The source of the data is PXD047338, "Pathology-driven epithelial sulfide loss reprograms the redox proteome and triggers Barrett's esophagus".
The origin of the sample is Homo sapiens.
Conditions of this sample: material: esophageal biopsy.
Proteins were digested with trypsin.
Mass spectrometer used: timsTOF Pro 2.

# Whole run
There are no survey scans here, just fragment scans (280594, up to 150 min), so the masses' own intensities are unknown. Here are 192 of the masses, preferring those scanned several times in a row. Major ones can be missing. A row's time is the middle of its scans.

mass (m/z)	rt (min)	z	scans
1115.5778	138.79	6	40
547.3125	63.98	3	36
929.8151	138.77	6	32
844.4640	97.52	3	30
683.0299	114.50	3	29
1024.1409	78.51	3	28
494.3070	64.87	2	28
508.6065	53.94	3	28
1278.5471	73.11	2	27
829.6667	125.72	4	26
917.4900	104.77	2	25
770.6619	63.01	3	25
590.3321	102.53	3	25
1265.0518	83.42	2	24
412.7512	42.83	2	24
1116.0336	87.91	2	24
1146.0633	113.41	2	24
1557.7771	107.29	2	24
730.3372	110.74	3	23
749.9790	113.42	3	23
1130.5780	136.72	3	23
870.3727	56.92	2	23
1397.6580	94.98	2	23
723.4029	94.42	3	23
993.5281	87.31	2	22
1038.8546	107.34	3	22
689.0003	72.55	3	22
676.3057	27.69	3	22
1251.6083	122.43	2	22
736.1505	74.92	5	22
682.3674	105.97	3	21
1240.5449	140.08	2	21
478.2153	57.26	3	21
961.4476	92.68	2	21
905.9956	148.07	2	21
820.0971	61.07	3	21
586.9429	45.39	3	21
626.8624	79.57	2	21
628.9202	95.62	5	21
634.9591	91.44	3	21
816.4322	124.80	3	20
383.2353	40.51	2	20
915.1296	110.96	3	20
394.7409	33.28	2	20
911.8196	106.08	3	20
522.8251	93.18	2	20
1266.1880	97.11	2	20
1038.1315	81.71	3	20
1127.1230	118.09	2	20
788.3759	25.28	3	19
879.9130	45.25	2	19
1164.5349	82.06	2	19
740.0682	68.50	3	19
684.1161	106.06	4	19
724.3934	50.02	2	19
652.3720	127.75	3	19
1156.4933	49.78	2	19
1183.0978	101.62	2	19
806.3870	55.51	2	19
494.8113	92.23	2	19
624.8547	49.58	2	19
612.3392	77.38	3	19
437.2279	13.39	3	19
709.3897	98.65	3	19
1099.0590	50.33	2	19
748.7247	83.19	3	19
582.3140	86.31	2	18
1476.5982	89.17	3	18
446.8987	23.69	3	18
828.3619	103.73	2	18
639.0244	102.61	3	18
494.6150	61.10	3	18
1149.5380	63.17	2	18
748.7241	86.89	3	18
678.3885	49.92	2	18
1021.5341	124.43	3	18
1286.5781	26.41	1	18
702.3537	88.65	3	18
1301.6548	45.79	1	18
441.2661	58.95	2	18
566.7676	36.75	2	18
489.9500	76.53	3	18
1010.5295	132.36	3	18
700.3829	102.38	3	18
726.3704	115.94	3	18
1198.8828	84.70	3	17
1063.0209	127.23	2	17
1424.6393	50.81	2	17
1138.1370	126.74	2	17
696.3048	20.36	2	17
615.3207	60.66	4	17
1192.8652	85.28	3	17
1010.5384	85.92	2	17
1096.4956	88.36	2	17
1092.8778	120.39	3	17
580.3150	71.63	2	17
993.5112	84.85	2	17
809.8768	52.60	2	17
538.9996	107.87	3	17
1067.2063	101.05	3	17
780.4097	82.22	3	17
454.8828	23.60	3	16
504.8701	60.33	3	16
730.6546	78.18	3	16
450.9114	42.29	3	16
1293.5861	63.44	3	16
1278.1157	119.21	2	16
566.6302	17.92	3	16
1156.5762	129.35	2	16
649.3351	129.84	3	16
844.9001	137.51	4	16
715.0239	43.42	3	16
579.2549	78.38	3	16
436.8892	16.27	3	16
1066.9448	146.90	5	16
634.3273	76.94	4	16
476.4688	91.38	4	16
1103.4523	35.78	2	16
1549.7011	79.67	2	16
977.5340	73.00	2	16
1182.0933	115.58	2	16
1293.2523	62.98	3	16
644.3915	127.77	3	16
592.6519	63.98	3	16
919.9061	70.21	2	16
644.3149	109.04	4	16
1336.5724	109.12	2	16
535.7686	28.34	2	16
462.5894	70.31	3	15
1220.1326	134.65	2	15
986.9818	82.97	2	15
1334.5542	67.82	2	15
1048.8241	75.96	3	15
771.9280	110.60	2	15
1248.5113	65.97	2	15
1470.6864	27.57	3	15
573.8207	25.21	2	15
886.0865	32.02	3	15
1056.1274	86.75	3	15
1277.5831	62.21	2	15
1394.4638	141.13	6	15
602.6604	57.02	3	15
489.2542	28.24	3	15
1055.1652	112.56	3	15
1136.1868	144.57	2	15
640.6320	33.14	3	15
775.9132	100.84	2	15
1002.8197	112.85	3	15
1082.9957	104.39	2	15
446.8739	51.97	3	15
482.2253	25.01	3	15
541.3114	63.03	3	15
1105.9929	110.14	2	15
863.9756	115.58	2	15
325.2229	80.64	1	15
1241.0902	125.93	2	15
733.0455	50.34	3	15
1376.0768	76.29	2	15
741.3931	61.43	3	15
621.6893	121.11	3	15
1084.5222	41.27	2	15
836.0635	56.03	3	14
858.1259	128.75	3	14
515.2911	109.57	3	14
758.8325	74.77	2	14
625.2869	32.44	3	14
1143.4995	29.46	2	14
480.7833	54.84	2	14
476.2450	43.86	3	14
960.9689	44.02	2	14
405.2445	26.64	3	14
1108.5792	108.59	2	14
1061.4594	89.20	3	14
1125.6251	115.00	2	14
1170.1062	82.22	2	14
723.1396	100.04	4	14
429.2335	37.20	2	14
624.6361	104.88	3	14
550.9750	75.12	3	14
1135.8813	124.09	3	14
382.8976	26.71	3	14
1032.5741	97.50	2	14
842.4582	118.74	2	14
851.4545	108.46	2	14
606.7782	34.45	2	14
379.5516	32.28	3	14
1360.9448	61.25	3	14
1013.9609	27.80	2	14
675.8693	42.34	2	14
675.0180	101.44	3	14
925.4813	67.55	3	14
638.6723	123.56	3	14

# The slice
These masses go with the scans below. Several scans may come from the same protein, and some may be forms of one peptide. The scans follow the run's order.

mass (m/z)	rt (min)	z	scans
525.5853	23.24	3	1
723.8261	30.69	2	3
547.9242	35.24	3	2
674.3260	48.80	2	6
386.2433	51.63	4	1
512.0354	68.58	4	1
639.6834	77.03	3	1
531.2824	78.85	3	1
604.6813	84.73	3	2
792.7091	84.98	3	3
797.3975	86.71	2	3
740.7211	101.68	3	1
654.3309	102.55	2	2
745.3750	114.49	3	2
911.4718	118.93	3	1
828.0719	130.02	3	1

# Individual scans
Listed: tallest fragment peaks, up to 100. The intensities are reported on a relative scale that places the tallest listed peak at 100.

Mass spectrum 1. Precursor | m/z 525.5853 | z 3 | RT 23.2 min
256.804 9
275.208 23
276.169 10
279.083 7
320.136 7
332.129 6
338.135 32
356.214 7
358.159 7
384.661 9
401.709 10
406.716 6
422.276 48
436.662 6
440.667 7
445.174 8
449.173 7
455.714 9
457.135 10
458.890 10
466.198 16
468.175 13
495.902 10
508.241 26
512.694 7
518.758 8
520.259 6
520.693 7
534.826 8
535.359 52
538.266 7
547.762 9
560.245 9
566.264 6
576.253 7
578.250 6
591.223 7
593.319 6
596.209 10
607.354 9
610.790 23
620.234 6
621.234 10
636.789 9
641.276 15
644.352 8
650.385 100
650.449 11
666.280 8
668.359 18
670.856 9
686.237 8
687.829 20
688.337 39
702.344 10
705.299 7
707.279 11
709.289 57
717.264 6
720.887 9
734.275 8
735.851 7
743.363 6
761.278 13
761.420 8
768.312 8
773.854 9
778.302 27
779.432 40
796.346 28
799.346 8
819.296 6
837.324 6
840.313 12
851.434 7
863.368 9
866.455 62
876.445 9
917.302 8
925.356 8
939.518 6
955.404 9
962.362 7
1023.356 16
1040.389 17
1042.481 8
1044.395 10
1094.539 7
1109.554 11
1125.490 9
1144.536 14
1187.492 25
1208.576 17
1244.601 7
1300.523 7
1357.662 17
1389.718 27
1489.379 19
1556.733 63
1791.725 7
Peaks accounted for: 275.208 -> y2 +KK | 422.276 -> y3 +F | 535.359 -> y4 +L | 650.385 -> y5 +D | 779.432 -> y6 +E | 866.455 -> y7 +S | 1109.554 -> y9 +QD | 687.829 -> y11^2 +HQ | 458.890 -> y11^3 | 466.198 -> b4 | 709.289 -> b6 +QD | 925.356 -> b8 +SE | 1040.389 -> b9 +D | 520.693 -> b9^2 | 1300.523 -> b11 +LF | 761.420 -> y6-18 | 610.790 -> y10-17^2 | 1357.662 -> y11-17 | 743.363 -> y12-18^2 | 320.136 -> b3-18 | 449.173 -> b4-17 | 576.253 -> b5-18 | 778.302 -> b7-18 | 1023.356 -> b9-17 | 276.169 -> int FK | 358.159 -> int EDL
Assignment: AEHQQDSEDLFKK
Probability: 99%
Close rivals: none close

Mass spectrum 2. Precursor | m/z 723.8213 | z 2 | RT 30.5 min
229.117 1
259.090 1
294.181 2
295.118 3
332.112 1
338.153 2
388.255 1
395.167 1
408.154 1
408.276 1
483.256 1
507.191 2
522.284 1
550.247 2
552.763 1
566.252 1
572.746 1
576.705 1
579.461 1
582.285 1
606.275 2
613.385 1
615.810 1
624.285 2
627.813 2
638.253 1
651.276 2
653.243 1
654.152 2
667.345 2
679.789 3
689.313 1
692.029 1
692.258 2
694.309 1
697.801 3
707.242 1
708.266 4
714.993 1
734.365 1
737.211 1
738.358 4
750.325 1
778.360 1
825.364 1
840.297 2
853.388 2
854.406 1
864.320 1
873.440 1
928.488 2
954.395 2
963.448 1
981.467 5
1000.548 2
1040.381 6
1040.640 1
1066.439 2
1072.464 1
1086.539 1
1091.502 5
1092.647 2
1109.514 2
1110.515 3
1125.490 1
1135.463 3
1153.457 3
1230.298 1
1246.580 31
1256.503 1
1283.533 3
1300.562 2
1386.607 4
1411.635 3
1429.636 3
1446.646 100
Against scan 1, this peptide measures about 128.11 Da lighter. The peaks in common include that scan's b9. Moved by the same mass: scan 1's y5 to 522.284 (y4 here), y7 to 738.358 (y6 here), y9 to 981.467 (y8 here).
Peaks accounted for: 294.181 -> y2 +FK | 522.284 -> y4 +DL | 738.358 -> y6 +SE | 853.388 -> y7 +D | 981.467 -> y8 +Q | 1109.514 -> y9 +Q | 1246.580 -> y10 +H | 1040.381 -> b9 | 1153.457 -> b10 +L | 1300.562 -> b11 +F | 963.448 -> y8-18 | 1091.502 -> y9-18 | 679.789 -> y11-17^2 | 692.258 -> b6-17 | 1135.463 -> b10-18 | 1283.533 -> b11-17 | 1446.646 -> prec | 395.167 -> int EHQ | 1110.515 -> y9 M+1
Assignment: AEHQQDSEDLFK
Probability: 99%
Close rivals: none close

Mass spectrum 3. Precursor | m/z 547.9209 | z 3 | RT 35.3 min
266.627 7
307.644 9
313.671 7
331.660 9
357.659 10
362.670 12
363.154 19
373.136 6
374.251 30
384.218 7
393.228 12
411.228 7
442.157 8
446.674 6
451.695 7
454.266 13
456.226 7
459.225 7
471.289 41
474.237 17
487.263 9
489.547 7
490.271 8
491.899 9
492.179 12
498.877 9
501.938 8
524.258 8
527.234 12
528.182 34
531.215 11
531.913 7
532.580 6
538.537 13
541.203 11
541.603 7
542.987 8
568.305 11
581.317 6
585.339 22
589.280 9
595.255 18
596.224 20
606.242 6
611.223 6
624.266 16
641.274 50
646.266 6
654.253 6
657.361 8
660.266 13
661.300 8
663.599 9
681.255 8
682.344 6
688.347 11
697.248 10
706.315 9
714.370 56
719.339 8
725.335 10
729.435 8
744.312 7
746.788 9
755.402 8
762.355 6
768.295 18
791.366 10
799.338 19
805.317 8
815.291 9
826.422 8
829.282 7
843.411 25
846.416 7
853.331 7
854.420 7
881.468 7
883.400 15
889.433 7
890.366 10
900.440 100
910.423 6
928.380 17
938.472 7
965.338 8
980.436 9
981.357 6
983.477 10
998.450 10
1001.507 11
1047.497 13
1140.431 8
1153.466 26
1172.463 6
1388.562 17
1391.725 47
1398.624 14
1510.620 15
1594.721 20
Peaks accounted for: 471.289 -> y4 | 585.339 -> y5 +N | 714.370 -> y6 +E | 843.411 -> y7 +E | 900.440 -> y8 +G | 1001.507 -> y9 +T | 528.182 -> b4 | 641.274 -> b5 +I | 799.338 -> b7 +TG | 928.380 -> b8 +E | 454.266 -> y4-17 | 568.305 -> y5-17 | 883.400 -> y8-17 | 983.477 -> y9-18 | 363.154 -> b6-17^2 | 1153.466 -> b10-18 | 373.136 -> int EEN
Assignment: QHM[Oxidation]DITGEENPLNK
Probability: 99%
Close rivals: none close

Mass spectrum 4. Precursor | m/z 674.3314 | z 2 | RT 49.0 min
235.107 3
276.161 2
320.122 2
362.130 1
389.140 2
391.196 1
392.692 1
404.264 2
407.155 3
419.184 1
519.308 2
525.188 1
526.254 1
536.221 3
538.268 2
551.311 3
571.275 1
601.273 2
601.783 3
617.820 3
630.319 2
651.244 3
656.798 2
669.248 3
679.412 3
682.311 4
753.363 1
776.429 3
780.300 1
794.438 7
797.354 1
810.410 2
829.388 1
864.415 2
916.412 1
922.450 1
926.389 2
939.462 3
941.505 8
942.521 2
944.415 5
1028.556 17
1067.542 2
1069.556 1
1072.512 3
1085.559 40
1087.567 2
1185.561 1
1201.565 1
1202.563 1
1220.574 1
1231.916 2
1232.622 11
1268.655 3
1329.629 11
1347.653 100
Peaks accounted for: 551.311 -> y4 | 679.412 -> y5 +K | 794.438 -> y6 +D | 941.505 -> y7 +F | 1028.556 -> y8 +S | 1085.559 -> y9 +G | 1232.622 -> y10 +F | 320.122 -> b3 +DFG | 407.155 -> b4 +S | 669.248 -> b6 +FD | 797.354 -> b7 +K | 944.415 -> b8 +F | 1072.512 -> b9 +K | 1201.565 -> b10 +E | 601.273 -> b10^2 | 776.429 -> y6-18 | 1067.542 -> y9-18 | 389.140 -> b4-18 | 536.221 -> b5-18 | 651.244 -> b6-18 | 926.389 -> b8-18 | 235.107 -> a2 | 916.412 -> a8 | 1347.653 -> prec | 391.196 -> int FDK | 404.264 -> int KFK | 538.268 -> int FDKF | 1202.563 -> b10 M+1
Assignment: DFGSFDKFKEK
Probability: 99%
Close rivals: none close

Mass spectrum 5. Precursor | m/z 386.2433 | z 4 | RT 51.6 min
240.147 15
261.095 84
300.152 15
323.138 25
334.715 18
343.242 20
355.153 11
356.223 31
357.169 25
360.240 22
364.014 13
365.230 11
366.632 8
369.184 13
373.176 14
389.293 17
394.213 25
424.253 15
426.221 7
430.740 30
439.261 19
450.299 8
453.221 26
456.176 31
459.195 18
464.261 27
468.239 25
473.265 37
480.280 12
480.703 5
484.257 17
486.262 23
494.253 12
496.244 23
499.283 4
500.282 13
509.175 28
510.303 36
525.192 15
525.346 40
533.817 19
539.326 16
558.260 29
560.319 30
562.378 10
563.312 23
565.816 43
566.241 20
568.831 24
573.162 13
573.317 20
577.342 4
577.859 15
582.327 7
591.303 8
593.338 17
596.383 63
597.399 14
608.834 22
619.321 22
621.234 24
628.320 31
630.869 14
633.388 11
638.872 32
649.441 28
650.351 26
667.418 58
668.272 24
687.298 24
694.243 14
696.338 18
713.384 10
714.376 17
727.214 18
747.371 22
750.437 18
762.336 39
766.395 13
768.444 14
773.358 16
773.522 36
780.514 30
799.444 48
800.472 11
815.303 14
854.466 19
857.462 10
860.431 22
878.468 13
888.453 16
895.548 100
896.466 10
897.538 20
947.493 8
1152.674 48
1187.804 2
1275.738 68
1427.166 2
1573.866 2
Peaks accounted for: 525.346 -> y4 | 596.383 -> y5 +A | 439.261 -> y12^3 | 424.253 -> b8^2 | 568.831 -> b11-18^2
Assignment: LLELIGHAVAHLKK
Probability: 35%
Close rivals: anything else (65%)

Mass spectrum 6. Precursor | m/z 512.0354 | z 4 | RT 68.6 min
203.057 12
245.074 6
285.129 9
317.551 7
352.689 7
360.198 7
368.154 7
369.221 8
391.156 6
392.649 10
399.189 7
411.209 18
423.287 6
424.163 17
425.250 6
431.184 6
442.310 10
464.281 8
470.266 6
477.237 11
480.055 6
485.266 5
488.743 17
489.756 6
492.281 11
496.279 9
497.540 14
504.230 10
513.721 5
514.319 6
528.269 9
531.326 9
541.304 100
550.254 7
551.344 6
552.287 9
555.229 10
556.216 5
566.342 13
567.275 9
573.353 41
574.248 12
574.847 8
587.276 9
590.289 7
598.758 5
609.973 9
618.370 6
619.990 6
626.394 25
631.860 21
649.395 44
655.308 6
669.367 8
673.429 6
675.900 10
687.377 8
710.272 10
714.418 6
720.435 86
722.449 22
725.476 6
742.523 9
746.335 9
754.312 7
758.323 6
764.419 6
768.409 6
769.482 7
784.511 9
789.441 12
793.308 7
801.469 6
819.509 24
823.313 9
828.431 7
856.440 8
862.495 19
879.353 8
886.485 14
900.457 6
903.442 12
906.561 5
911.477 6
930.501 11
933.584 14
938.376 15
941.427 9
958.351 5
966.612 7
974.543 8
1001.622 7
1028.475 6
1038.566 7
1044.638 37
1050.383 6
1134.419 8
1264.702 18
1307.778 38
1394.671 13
Peaks accounted for: 649.395 -> y6 | 720.435 -> y7 +A | 819.509 -> y8 +V | 631.860 -> y12^2 | 470.266 -> b5 | 541.304 -> b6 +A | 687.377 -> y13-18^2 | 768.409 -> b16-17^2
Assignment: KVQGGALEDSQLVAGVAFKK
Probability: 90%
Close rivals: none close

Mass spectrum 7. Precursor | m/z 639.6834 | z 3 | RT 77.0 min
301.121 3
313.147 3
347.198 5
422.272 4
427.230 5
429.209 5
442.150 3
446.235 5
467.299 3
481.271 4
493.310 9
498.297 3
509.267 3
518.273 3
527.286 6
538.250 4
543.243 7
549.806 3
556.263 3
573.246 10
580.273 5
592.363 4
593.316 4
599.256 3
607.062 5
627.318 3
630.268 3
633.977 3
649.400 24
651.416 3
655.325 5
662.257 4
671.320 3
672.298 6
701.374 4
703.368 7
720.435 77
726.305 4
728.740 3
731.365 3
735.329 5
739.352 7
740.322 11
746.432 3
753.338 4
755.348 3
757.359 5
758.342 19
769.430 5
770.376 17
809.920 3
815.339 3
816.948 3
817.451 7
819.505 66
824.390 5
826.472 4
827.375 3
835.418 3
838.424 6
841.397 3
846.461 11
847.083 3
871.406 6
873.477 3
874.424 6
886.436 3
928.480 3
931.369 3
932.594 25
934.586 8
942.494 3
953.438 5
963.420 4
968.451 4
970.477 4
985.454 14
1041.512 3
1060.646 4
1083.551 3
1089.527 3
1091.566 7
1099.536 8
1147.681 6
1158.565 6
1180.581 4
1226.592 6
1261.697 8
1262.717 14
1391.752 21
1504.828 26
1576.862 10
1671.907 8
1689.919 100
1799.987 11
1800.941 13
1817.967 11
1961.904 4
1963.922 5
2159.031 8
Relative to scan 6, the neutral mass is about 128.08 Da lighter. Shared peaks include scan 6's y6, y7 and y8.
Peaks accounted for: 422.272 -> y3 +FKK | 493.310 -> y4 +A | 649.400 -> y6 +GV | 720.435 -> y7 +A | 819.505 -> y8 +V | 932.594 -> y9 +L | 1060.646 -> y10 +Q | 1147.681 -> y11 +S | 1262.717 -> y12 +D | 1391.752 -> y13 +E | 1504.828 -> y14 +L | 816.948 -> y16^2 +GA | 1689.919 -> y17 +G | 1817.967 -> y18 +Q | 770.376 -> b8 | 985.454 -> b10 +SQ | 1671.907 -> y17-18 | 1800.941 -> y18-17 | 509.267 -> b6-17 | 753.338 -> b8-17 | 1180.581 -> b12-17
Assignment: VQGGALEDSQLVAGVAFKK
Probability: 99%
Close rivals: none close

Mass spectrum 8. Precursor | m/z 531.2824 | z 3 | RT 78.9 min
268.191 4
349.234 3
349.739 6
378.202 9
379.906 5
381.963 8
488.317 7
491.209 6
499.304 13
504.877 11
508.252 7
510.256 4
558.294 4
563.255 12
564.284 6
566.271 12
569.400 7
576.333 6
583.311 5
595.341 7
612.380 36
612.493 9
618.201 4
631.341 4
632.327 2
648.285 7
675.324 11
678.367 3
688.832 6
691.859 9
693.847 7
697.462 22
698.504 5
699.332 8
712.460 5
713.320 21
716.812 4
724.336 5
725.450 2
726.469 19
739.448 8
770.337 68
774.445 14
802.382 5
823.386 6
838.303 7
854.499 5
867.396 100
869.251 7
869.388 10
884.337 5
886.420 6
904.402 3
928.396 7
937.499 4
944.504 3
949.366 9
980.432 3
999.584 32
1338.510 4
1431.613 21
Peaks accounted for: 713.320 -> y5 | 770.337 -> y6 +G | 867.396 -> y7 +P | 499.304 -> b4 | 612.380 -> b5 +I
Assignment: KRVDIIPGFEFDR
Probability: 90%
Close rivals: none close

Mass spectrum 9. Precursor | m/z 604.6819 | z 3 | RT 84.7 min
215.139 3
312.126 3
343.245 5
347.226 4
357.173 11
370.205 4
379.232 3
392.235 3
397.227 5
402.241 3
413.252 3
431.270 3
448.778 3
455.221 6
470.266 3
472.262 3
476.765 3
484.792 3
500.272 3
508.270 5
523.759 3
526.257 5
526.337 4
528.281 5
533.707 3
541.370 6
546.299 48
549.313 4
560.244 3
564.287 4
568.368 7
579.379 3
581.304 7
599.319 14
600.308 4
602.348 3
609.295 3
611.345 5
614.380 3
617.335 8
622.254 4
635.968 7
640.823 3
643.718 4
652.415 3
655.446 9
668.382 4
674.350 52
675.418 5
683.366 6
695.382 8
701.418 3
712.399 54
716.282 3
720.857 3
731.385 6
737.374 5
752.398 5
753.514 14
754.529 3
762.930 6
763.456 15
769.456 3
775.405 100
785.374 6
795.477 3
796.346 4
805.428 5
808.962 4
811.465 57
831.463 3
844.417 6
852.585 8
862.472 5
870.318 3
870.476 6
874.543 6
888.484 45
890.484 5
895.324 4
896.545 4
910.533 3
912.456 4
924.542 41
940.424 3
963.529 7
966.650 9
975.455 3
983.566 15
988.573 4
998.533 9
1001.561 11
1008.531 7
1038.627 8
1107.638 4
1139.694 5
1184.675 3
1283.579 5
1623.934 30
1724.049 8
Peaks accounted for: 402.241 -> y4 | 546.299 -> y6 +GS | 617.335 -> y7 +A | 674.350 -> y8 +G | 775.405 -> y9 +T | 888.484 -> y10 +I | 1001.561 -> y11 +L | 413.252 -> b4 | 470.266 -> b5 +G | 599.319 -> b6 +E | 712.399 -> b7 +I | 811.465 -> b8 +V | 924.542 -> b9 +L | 528.281 -> y6-18 | 600.308 -> y7-17 | 870.476 -> y10-18 | 983.566 -> y11-18 | 581.304 -> b6-18 | 695.382 -> b7-17 | 397.227 -> b8-18^2 | 215.139 -> int IT | 357.173 -> int VAGE
Assignment: KNVAGEIVLITGAGSGLGR
Probability: 99%
Close rivals: none close

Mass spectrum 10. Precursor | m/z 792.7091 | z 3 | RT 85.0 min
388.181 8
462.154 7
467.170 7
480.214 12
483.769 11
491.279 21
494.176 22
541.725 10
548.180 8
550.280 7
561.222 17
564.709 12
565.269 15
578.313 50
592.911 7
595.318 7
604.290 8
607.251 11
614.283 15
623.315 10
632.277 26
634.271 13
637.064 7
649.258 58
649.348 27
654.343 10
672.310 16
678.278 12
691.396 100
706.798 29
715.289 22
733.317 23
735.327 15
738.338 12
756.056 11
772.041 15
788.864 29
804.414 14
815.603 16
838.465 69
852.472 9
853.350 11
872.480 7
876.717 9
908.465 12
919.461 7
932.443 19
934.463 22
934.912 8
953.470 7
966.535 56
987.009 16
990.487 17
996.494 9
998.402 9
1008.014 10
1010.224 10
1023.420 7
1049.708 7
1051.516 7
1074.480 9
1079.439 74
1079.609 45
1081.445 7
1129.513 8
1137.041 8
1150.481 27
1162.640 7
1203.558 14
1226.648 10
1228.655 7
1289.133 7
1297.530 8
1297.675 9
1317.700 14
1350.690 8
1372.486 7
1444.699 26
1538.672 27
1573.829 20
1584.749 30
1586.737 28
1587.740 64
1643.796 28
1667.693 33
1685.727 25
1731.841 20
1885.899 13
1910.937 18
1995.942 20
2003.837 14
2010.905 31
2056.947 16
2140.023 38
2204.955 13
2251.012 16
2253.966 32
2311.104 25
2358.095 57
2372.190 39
Peaks accounted for: 491.279 -> y5 | 578.313 -> y6 +S | 691.396 -> y7 +I | 838.465 -> y8 +F | 966.535 -> y9 +Q | 483.769 -> y9^2 | 1079.609 -> y10 +L | 1226.648 -> y11 +M[Oxidation] | 1297.675 -> y12 +A | 649.348 -> y12^2 | 1079.439 -> b10 | 1150.481 -> b11 +A | 1297.530 -> b12 +M[Oxidation] | 1538.672 -> b14 +LQ | 1685.727 -> b15 +F | 1162.640 -> y11-64 | 2056.947 -> y19-18 | 1667.693 -> b15-18
Assignment: VAMQDATAQM[Dioxidation]AM[Oxidation]LQFISSGLSK
Probability: 25%
Close rivals: VAM[Dioxidation]QDATAQMAM[Oxidation]LQFISSGLSK (10%); anything else (65%)
Same sequence; the site is what is uncertain.

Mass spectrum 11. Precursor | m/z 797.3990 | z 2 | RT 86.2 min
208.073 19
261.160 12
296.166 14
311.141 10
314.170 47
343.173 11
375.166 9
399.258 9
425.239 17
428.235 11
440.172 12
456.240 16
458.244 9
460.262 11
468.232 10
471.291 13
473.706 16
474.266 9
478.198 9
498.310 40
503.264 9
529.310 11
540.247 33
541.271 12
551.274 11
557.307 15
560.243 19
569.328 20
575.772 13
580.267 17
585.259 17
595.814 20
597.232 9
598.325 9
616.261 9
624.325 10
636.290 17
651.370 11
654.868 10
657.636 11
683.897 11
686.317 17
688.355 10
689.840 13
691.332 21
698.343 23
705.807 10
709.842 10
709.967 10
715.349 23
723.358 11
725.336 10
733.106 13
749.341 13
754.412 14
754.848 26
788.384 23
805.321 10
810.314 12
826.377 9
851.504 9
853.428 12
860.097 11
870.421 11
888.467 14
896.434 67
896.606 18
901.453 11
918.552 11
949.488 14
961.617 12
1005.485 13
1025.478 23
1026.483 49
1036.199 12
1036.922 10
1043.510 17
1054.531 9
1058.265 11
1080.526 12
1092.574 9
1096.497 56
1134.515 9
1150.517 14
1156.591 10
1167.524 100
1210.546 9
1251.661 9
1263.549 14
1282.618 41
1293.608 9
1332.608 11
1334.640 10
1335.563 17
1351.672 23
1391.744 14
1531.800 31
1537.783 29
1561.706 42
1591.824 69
Peaks accounted for: 896.434 -> y7 | 1025.478 -> y8 +E | 1096.497 -> y9 +A | 1167.524 -> y10 +A | 1351.672 -> y12 +AL | 314.170 -> b3 +LEA | 569.328 -> b6 +LAA | 540.247 -> y9-17^2 | 1150.517 -> y10-17 | 575.772 -> y10-17^2 | 1334.640 -> y12-17 | 296.166 -> b3-18 | 788.384 -> prec-18^2
Assignment: LEALAAEFSSNWQK
Probability: 90%
Close rivals: none close

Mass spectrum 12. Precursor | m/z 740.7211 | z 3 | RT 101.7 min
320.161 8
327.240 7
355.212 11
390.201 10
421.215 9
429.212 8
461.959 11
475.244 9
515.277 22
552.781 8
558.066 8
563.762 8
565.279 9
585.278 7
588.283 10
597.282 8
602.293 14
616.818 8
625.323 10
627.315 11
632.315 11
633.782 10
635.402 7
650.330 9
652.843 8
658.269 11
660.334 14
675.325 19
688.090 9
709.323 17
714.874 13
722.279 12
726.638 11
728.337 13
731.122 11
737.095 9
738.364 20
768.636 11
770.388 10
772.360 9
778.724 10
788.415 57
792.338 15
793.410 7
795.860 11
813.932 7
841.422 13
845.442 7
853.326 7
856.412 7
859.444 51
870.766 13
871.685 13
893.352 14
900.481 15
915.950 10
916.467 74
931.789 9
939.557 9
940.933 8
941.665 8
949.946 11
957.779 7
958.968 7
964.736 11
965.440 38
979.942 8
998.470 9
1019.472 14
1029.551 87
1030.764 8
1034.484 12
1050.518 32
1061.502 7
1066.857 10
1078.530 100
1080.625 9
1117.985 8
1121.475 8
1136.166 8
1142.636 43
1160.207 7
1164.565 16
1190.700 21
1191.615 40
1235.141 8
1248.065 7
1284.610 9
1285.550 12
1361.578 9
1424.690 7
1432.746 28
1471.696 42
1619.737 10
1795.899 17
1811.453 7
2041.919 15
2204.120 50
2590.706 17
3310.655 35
Peaks accounted for: 675.325 -> y6 | 788.415 -> y7 +I | 859.444 -> y8 +A | 916.467 -> y9 +G | 1029.551 -> y10 +I | 515.277 -> y10^2 | 1142.636 -> y11 +L | 650.330 -> b6 | 965.440 -> b9 +SNN | 1078.530 -> b10 +L | 1191.615 -> b11 +L | 652.843 -> b12^2 +I | 1432.746 -> b14 +GA | 770.388 -> y7-18 | 841.422 -> y8-18 | 421.215 -> y8-18^2 | 632.315 -> b6-18 | 1061.502 -> b10-17
Assignment: GHLDNISNNLLIGAINIEN[Deamidated]GK
Probability: 50%
Close rivals: GHLDNISNNLLIGAIN[Deamidated]IENGK (40%)
Same sequence; the site is what is uncertain.

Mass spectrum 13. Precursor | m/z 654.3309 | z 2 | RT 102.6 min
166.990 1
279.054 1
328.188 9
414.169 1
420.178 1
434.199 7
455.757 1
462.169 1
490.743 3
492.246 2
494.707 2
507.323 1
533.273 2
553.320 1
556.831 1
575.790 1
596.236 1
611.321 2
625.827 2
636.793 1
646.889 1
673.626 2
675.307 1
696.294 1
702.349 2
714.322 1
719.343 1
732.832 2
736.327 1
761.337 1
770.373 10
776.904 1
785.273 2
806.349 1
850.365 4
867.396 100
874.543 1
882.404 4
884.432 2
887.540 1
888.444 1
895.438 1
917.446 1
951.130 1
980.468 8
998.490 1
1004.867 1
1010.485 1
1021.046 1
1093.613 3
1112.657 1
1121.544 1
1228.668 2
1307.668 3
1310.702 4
Peaks accounted for: 867.396 -> y7 | 434.199 -> y7^2 | 980.468 -> y8 +I | 490.743 -> y8^2 | 328.188 -> b3 +VDI | 696.294 -> y5-17 | 850.365 -> y7-17
Assignment: VDIIPGFEFDR
Probability: 60%
Close rivals: anything else (40%)

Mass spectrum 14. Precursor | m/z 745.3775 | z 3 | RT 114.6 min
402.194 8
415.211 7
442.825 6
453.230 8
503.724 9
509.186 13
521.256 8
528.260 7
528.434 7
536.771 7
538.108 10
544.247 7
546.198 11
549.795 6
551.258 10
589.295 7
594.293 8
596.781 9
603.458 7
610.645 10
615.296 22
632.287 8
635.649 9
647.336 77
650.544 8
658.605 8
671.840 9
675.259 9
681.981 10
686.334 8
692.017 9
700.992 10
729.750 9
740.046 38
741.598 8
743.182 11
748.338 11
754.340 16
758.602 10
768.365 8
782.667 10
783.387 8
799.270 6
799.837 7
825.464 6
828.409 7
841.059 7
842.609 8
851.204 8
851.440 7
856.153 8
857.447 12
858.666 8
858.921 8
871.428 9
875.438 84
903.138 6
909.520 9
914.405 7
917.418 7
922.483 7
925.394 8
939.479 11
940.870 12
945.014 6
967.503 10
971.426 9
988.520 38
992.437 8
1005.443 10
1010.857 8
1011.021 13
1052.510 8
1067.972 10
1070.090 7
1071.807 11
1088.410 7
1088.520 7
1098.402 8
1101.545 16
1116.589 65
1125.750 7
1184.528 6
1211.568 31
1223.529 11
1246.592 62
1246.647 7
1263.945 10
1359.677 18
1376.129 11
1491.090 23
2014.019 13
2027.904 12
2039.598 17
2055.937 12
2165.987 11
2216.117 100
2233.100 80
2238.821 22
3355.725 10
Peaks accounted for: 647.336 -> y5 | 875.438 -> y7 +EV | 988.520 -> y8 +L | 1116.589 -> y9 +Q | 922.483 -> y16^2 | 1005.443 -> b9 | 1246.592 -> b11 +LQ | 1359.677 -> b12 +L | 858.921 -> b15^2 +EVE | 551.258 -> b10-17^2
Assignment: QDFGDKINSLQLEVEELTR
Probability: 90%
Close rivals: none close

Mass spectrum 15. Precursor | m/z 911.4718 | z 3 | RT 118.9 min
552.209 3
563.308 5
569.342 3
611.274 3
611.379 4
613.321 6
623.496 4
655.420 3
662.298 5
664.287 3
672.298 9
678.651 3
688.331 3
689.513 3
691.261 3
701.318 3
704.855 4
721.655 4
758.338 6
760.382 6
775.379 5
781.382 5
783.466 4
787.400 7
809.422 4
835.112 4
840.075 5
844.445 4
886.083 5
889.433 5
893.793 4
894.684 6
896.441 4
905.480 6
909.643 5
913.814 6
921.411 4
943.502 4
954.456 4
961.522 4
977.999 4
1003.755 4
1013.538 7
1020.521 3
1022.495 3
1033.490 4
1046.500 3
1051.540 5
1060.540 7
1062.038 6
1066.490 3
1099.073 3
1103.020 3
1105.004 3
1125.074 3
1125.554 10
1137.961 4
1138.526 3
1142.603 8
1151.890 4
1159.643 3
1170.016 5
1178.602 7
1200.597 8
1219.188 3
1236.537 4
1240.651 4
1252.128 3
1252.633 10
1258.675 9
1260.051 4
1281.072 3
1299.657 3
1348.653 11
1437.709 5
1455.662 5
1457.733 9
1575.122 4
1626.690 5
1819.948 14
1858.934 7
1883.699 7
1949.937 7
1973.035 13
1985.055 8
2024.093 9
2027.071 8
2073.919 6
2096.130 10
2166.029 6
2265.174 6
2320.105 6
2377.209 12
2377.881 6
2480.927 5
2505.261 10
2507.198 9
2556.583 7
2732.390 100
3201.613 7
Peaks accounted for: -
Assignment: none found

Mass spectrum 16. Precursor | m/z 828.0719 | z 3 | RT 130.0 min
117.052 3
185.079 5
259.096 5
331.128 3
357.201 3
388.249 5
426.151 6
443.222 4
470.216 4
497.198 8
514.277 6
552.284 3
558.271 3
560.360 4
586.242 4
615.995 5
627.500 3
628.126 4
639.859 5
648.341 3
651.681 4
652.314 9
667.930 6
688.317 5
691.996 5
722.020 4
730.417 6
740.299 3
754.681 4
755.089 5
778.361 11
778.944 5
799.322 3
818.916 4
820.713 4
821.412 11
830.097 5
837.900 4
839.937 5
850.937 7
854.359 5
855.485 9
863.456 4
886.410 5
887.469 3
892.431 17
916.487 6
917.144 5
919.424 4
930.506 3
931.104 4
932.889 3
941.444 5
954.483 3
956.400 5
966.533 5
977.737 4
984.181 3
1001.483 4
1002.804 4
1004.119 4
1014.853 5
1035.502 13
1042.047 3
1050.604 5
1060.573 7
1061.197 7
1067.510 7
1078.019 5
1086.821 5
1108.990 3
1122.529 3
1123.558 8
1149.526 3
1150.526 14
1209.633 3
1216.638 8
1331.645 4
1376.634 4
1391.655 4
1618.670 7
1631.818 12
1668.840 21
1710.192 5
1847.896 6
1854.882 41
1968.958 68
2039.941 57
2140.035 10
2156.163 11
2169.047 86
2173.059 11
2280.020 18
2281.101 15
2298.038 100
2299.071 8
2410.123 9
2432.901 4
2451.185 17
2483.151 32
Peaks accounted for: 388.249 -> y3 +QLK | 2039.941 -> y18 | 2169.047 -> y19 +E | 2298.038 -> y20 +E | 1149.526 -> y20^2 | 443.222 -> b4 | 2280.020 -> y20-18
Assignment: LAEEVPM[Oxidation]DVASYLYTGDSHQLK
Probability: 60%
Close rivals: anything else (40%)

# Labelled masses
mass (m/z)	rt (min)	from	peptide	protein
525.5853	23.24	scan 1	AEHQQDSEDLFKK	SUN2
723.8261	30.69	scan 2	AEHQQDSEDLFK	SUN2
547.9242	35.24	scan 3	QHM[Oxidation]DITGEENPLNK	RNPEP
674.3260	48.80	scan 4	DFGSFDKFKEK	SOD2
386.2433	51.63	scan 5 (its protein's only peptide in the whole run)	LLELIGHAVAHLKK (only a guess)	IFIT2, if the peptide is right (rests on one peptide)
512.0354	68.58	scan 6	KVQGGALEDSQLVAGVAFKK	CCT7
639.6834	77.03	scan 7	VQGGALEDSQLVAGVAFKK	CCT7
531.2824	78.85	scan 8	KRVDIIPGFEFDR	RNPEP
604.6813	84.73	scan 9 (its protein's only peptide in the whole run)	KNVAGEIVLITGAGSGLGR	SDR16C5 (rests on one peptide)
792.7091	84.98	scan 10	VAMQDATAQM[Dioxidation]AM[Oxidation]LQFISSGLSK (only a guess)	ACO2, if the peptide is right
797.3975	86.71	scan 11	LEALAAEFSSNWQK	SUN2
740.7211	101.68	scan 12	GHLDNISNNLLIGAINIEN[Deamidated]GK (site uncertain)	ACO2
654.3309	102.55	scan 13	VDIIPGFEFDR (uncertain)	RNPEP, if the peptide is right
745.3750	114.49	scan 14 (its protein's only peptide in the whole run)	QDFGDKINSLQLEVEELTR	RUFY3 (or a close relative) (rests on one peptide)
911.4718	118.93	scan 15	unknown	-
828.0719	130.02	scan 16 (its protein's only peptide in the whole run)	LAEEVPM[Oxidation]DVASYLYTGDSHQLK (uncertain)	GPR158, if the peptide is right (rests on one peptide)

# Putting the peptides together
- Scans 1, 2 and 11: 3 peptides of SUN domain-containing protein 2 (SUN2, Q9UH99). These scans cover residues 287-300 and 364-376 of its 717 residues.
- Scans 3 and 8: 2 peptides of Aminopeptidase B (RNPEP, Q9H4A4). These scans cover residues 381-394 and 469-481 of its 650 residues. Scan 13 may belong here too.
- Scans 6 and 7: 2 peptides of T-complex protein 1 subunit eta (CCT7, Q99832). These scans cover residues 199-218 of its 543 residues.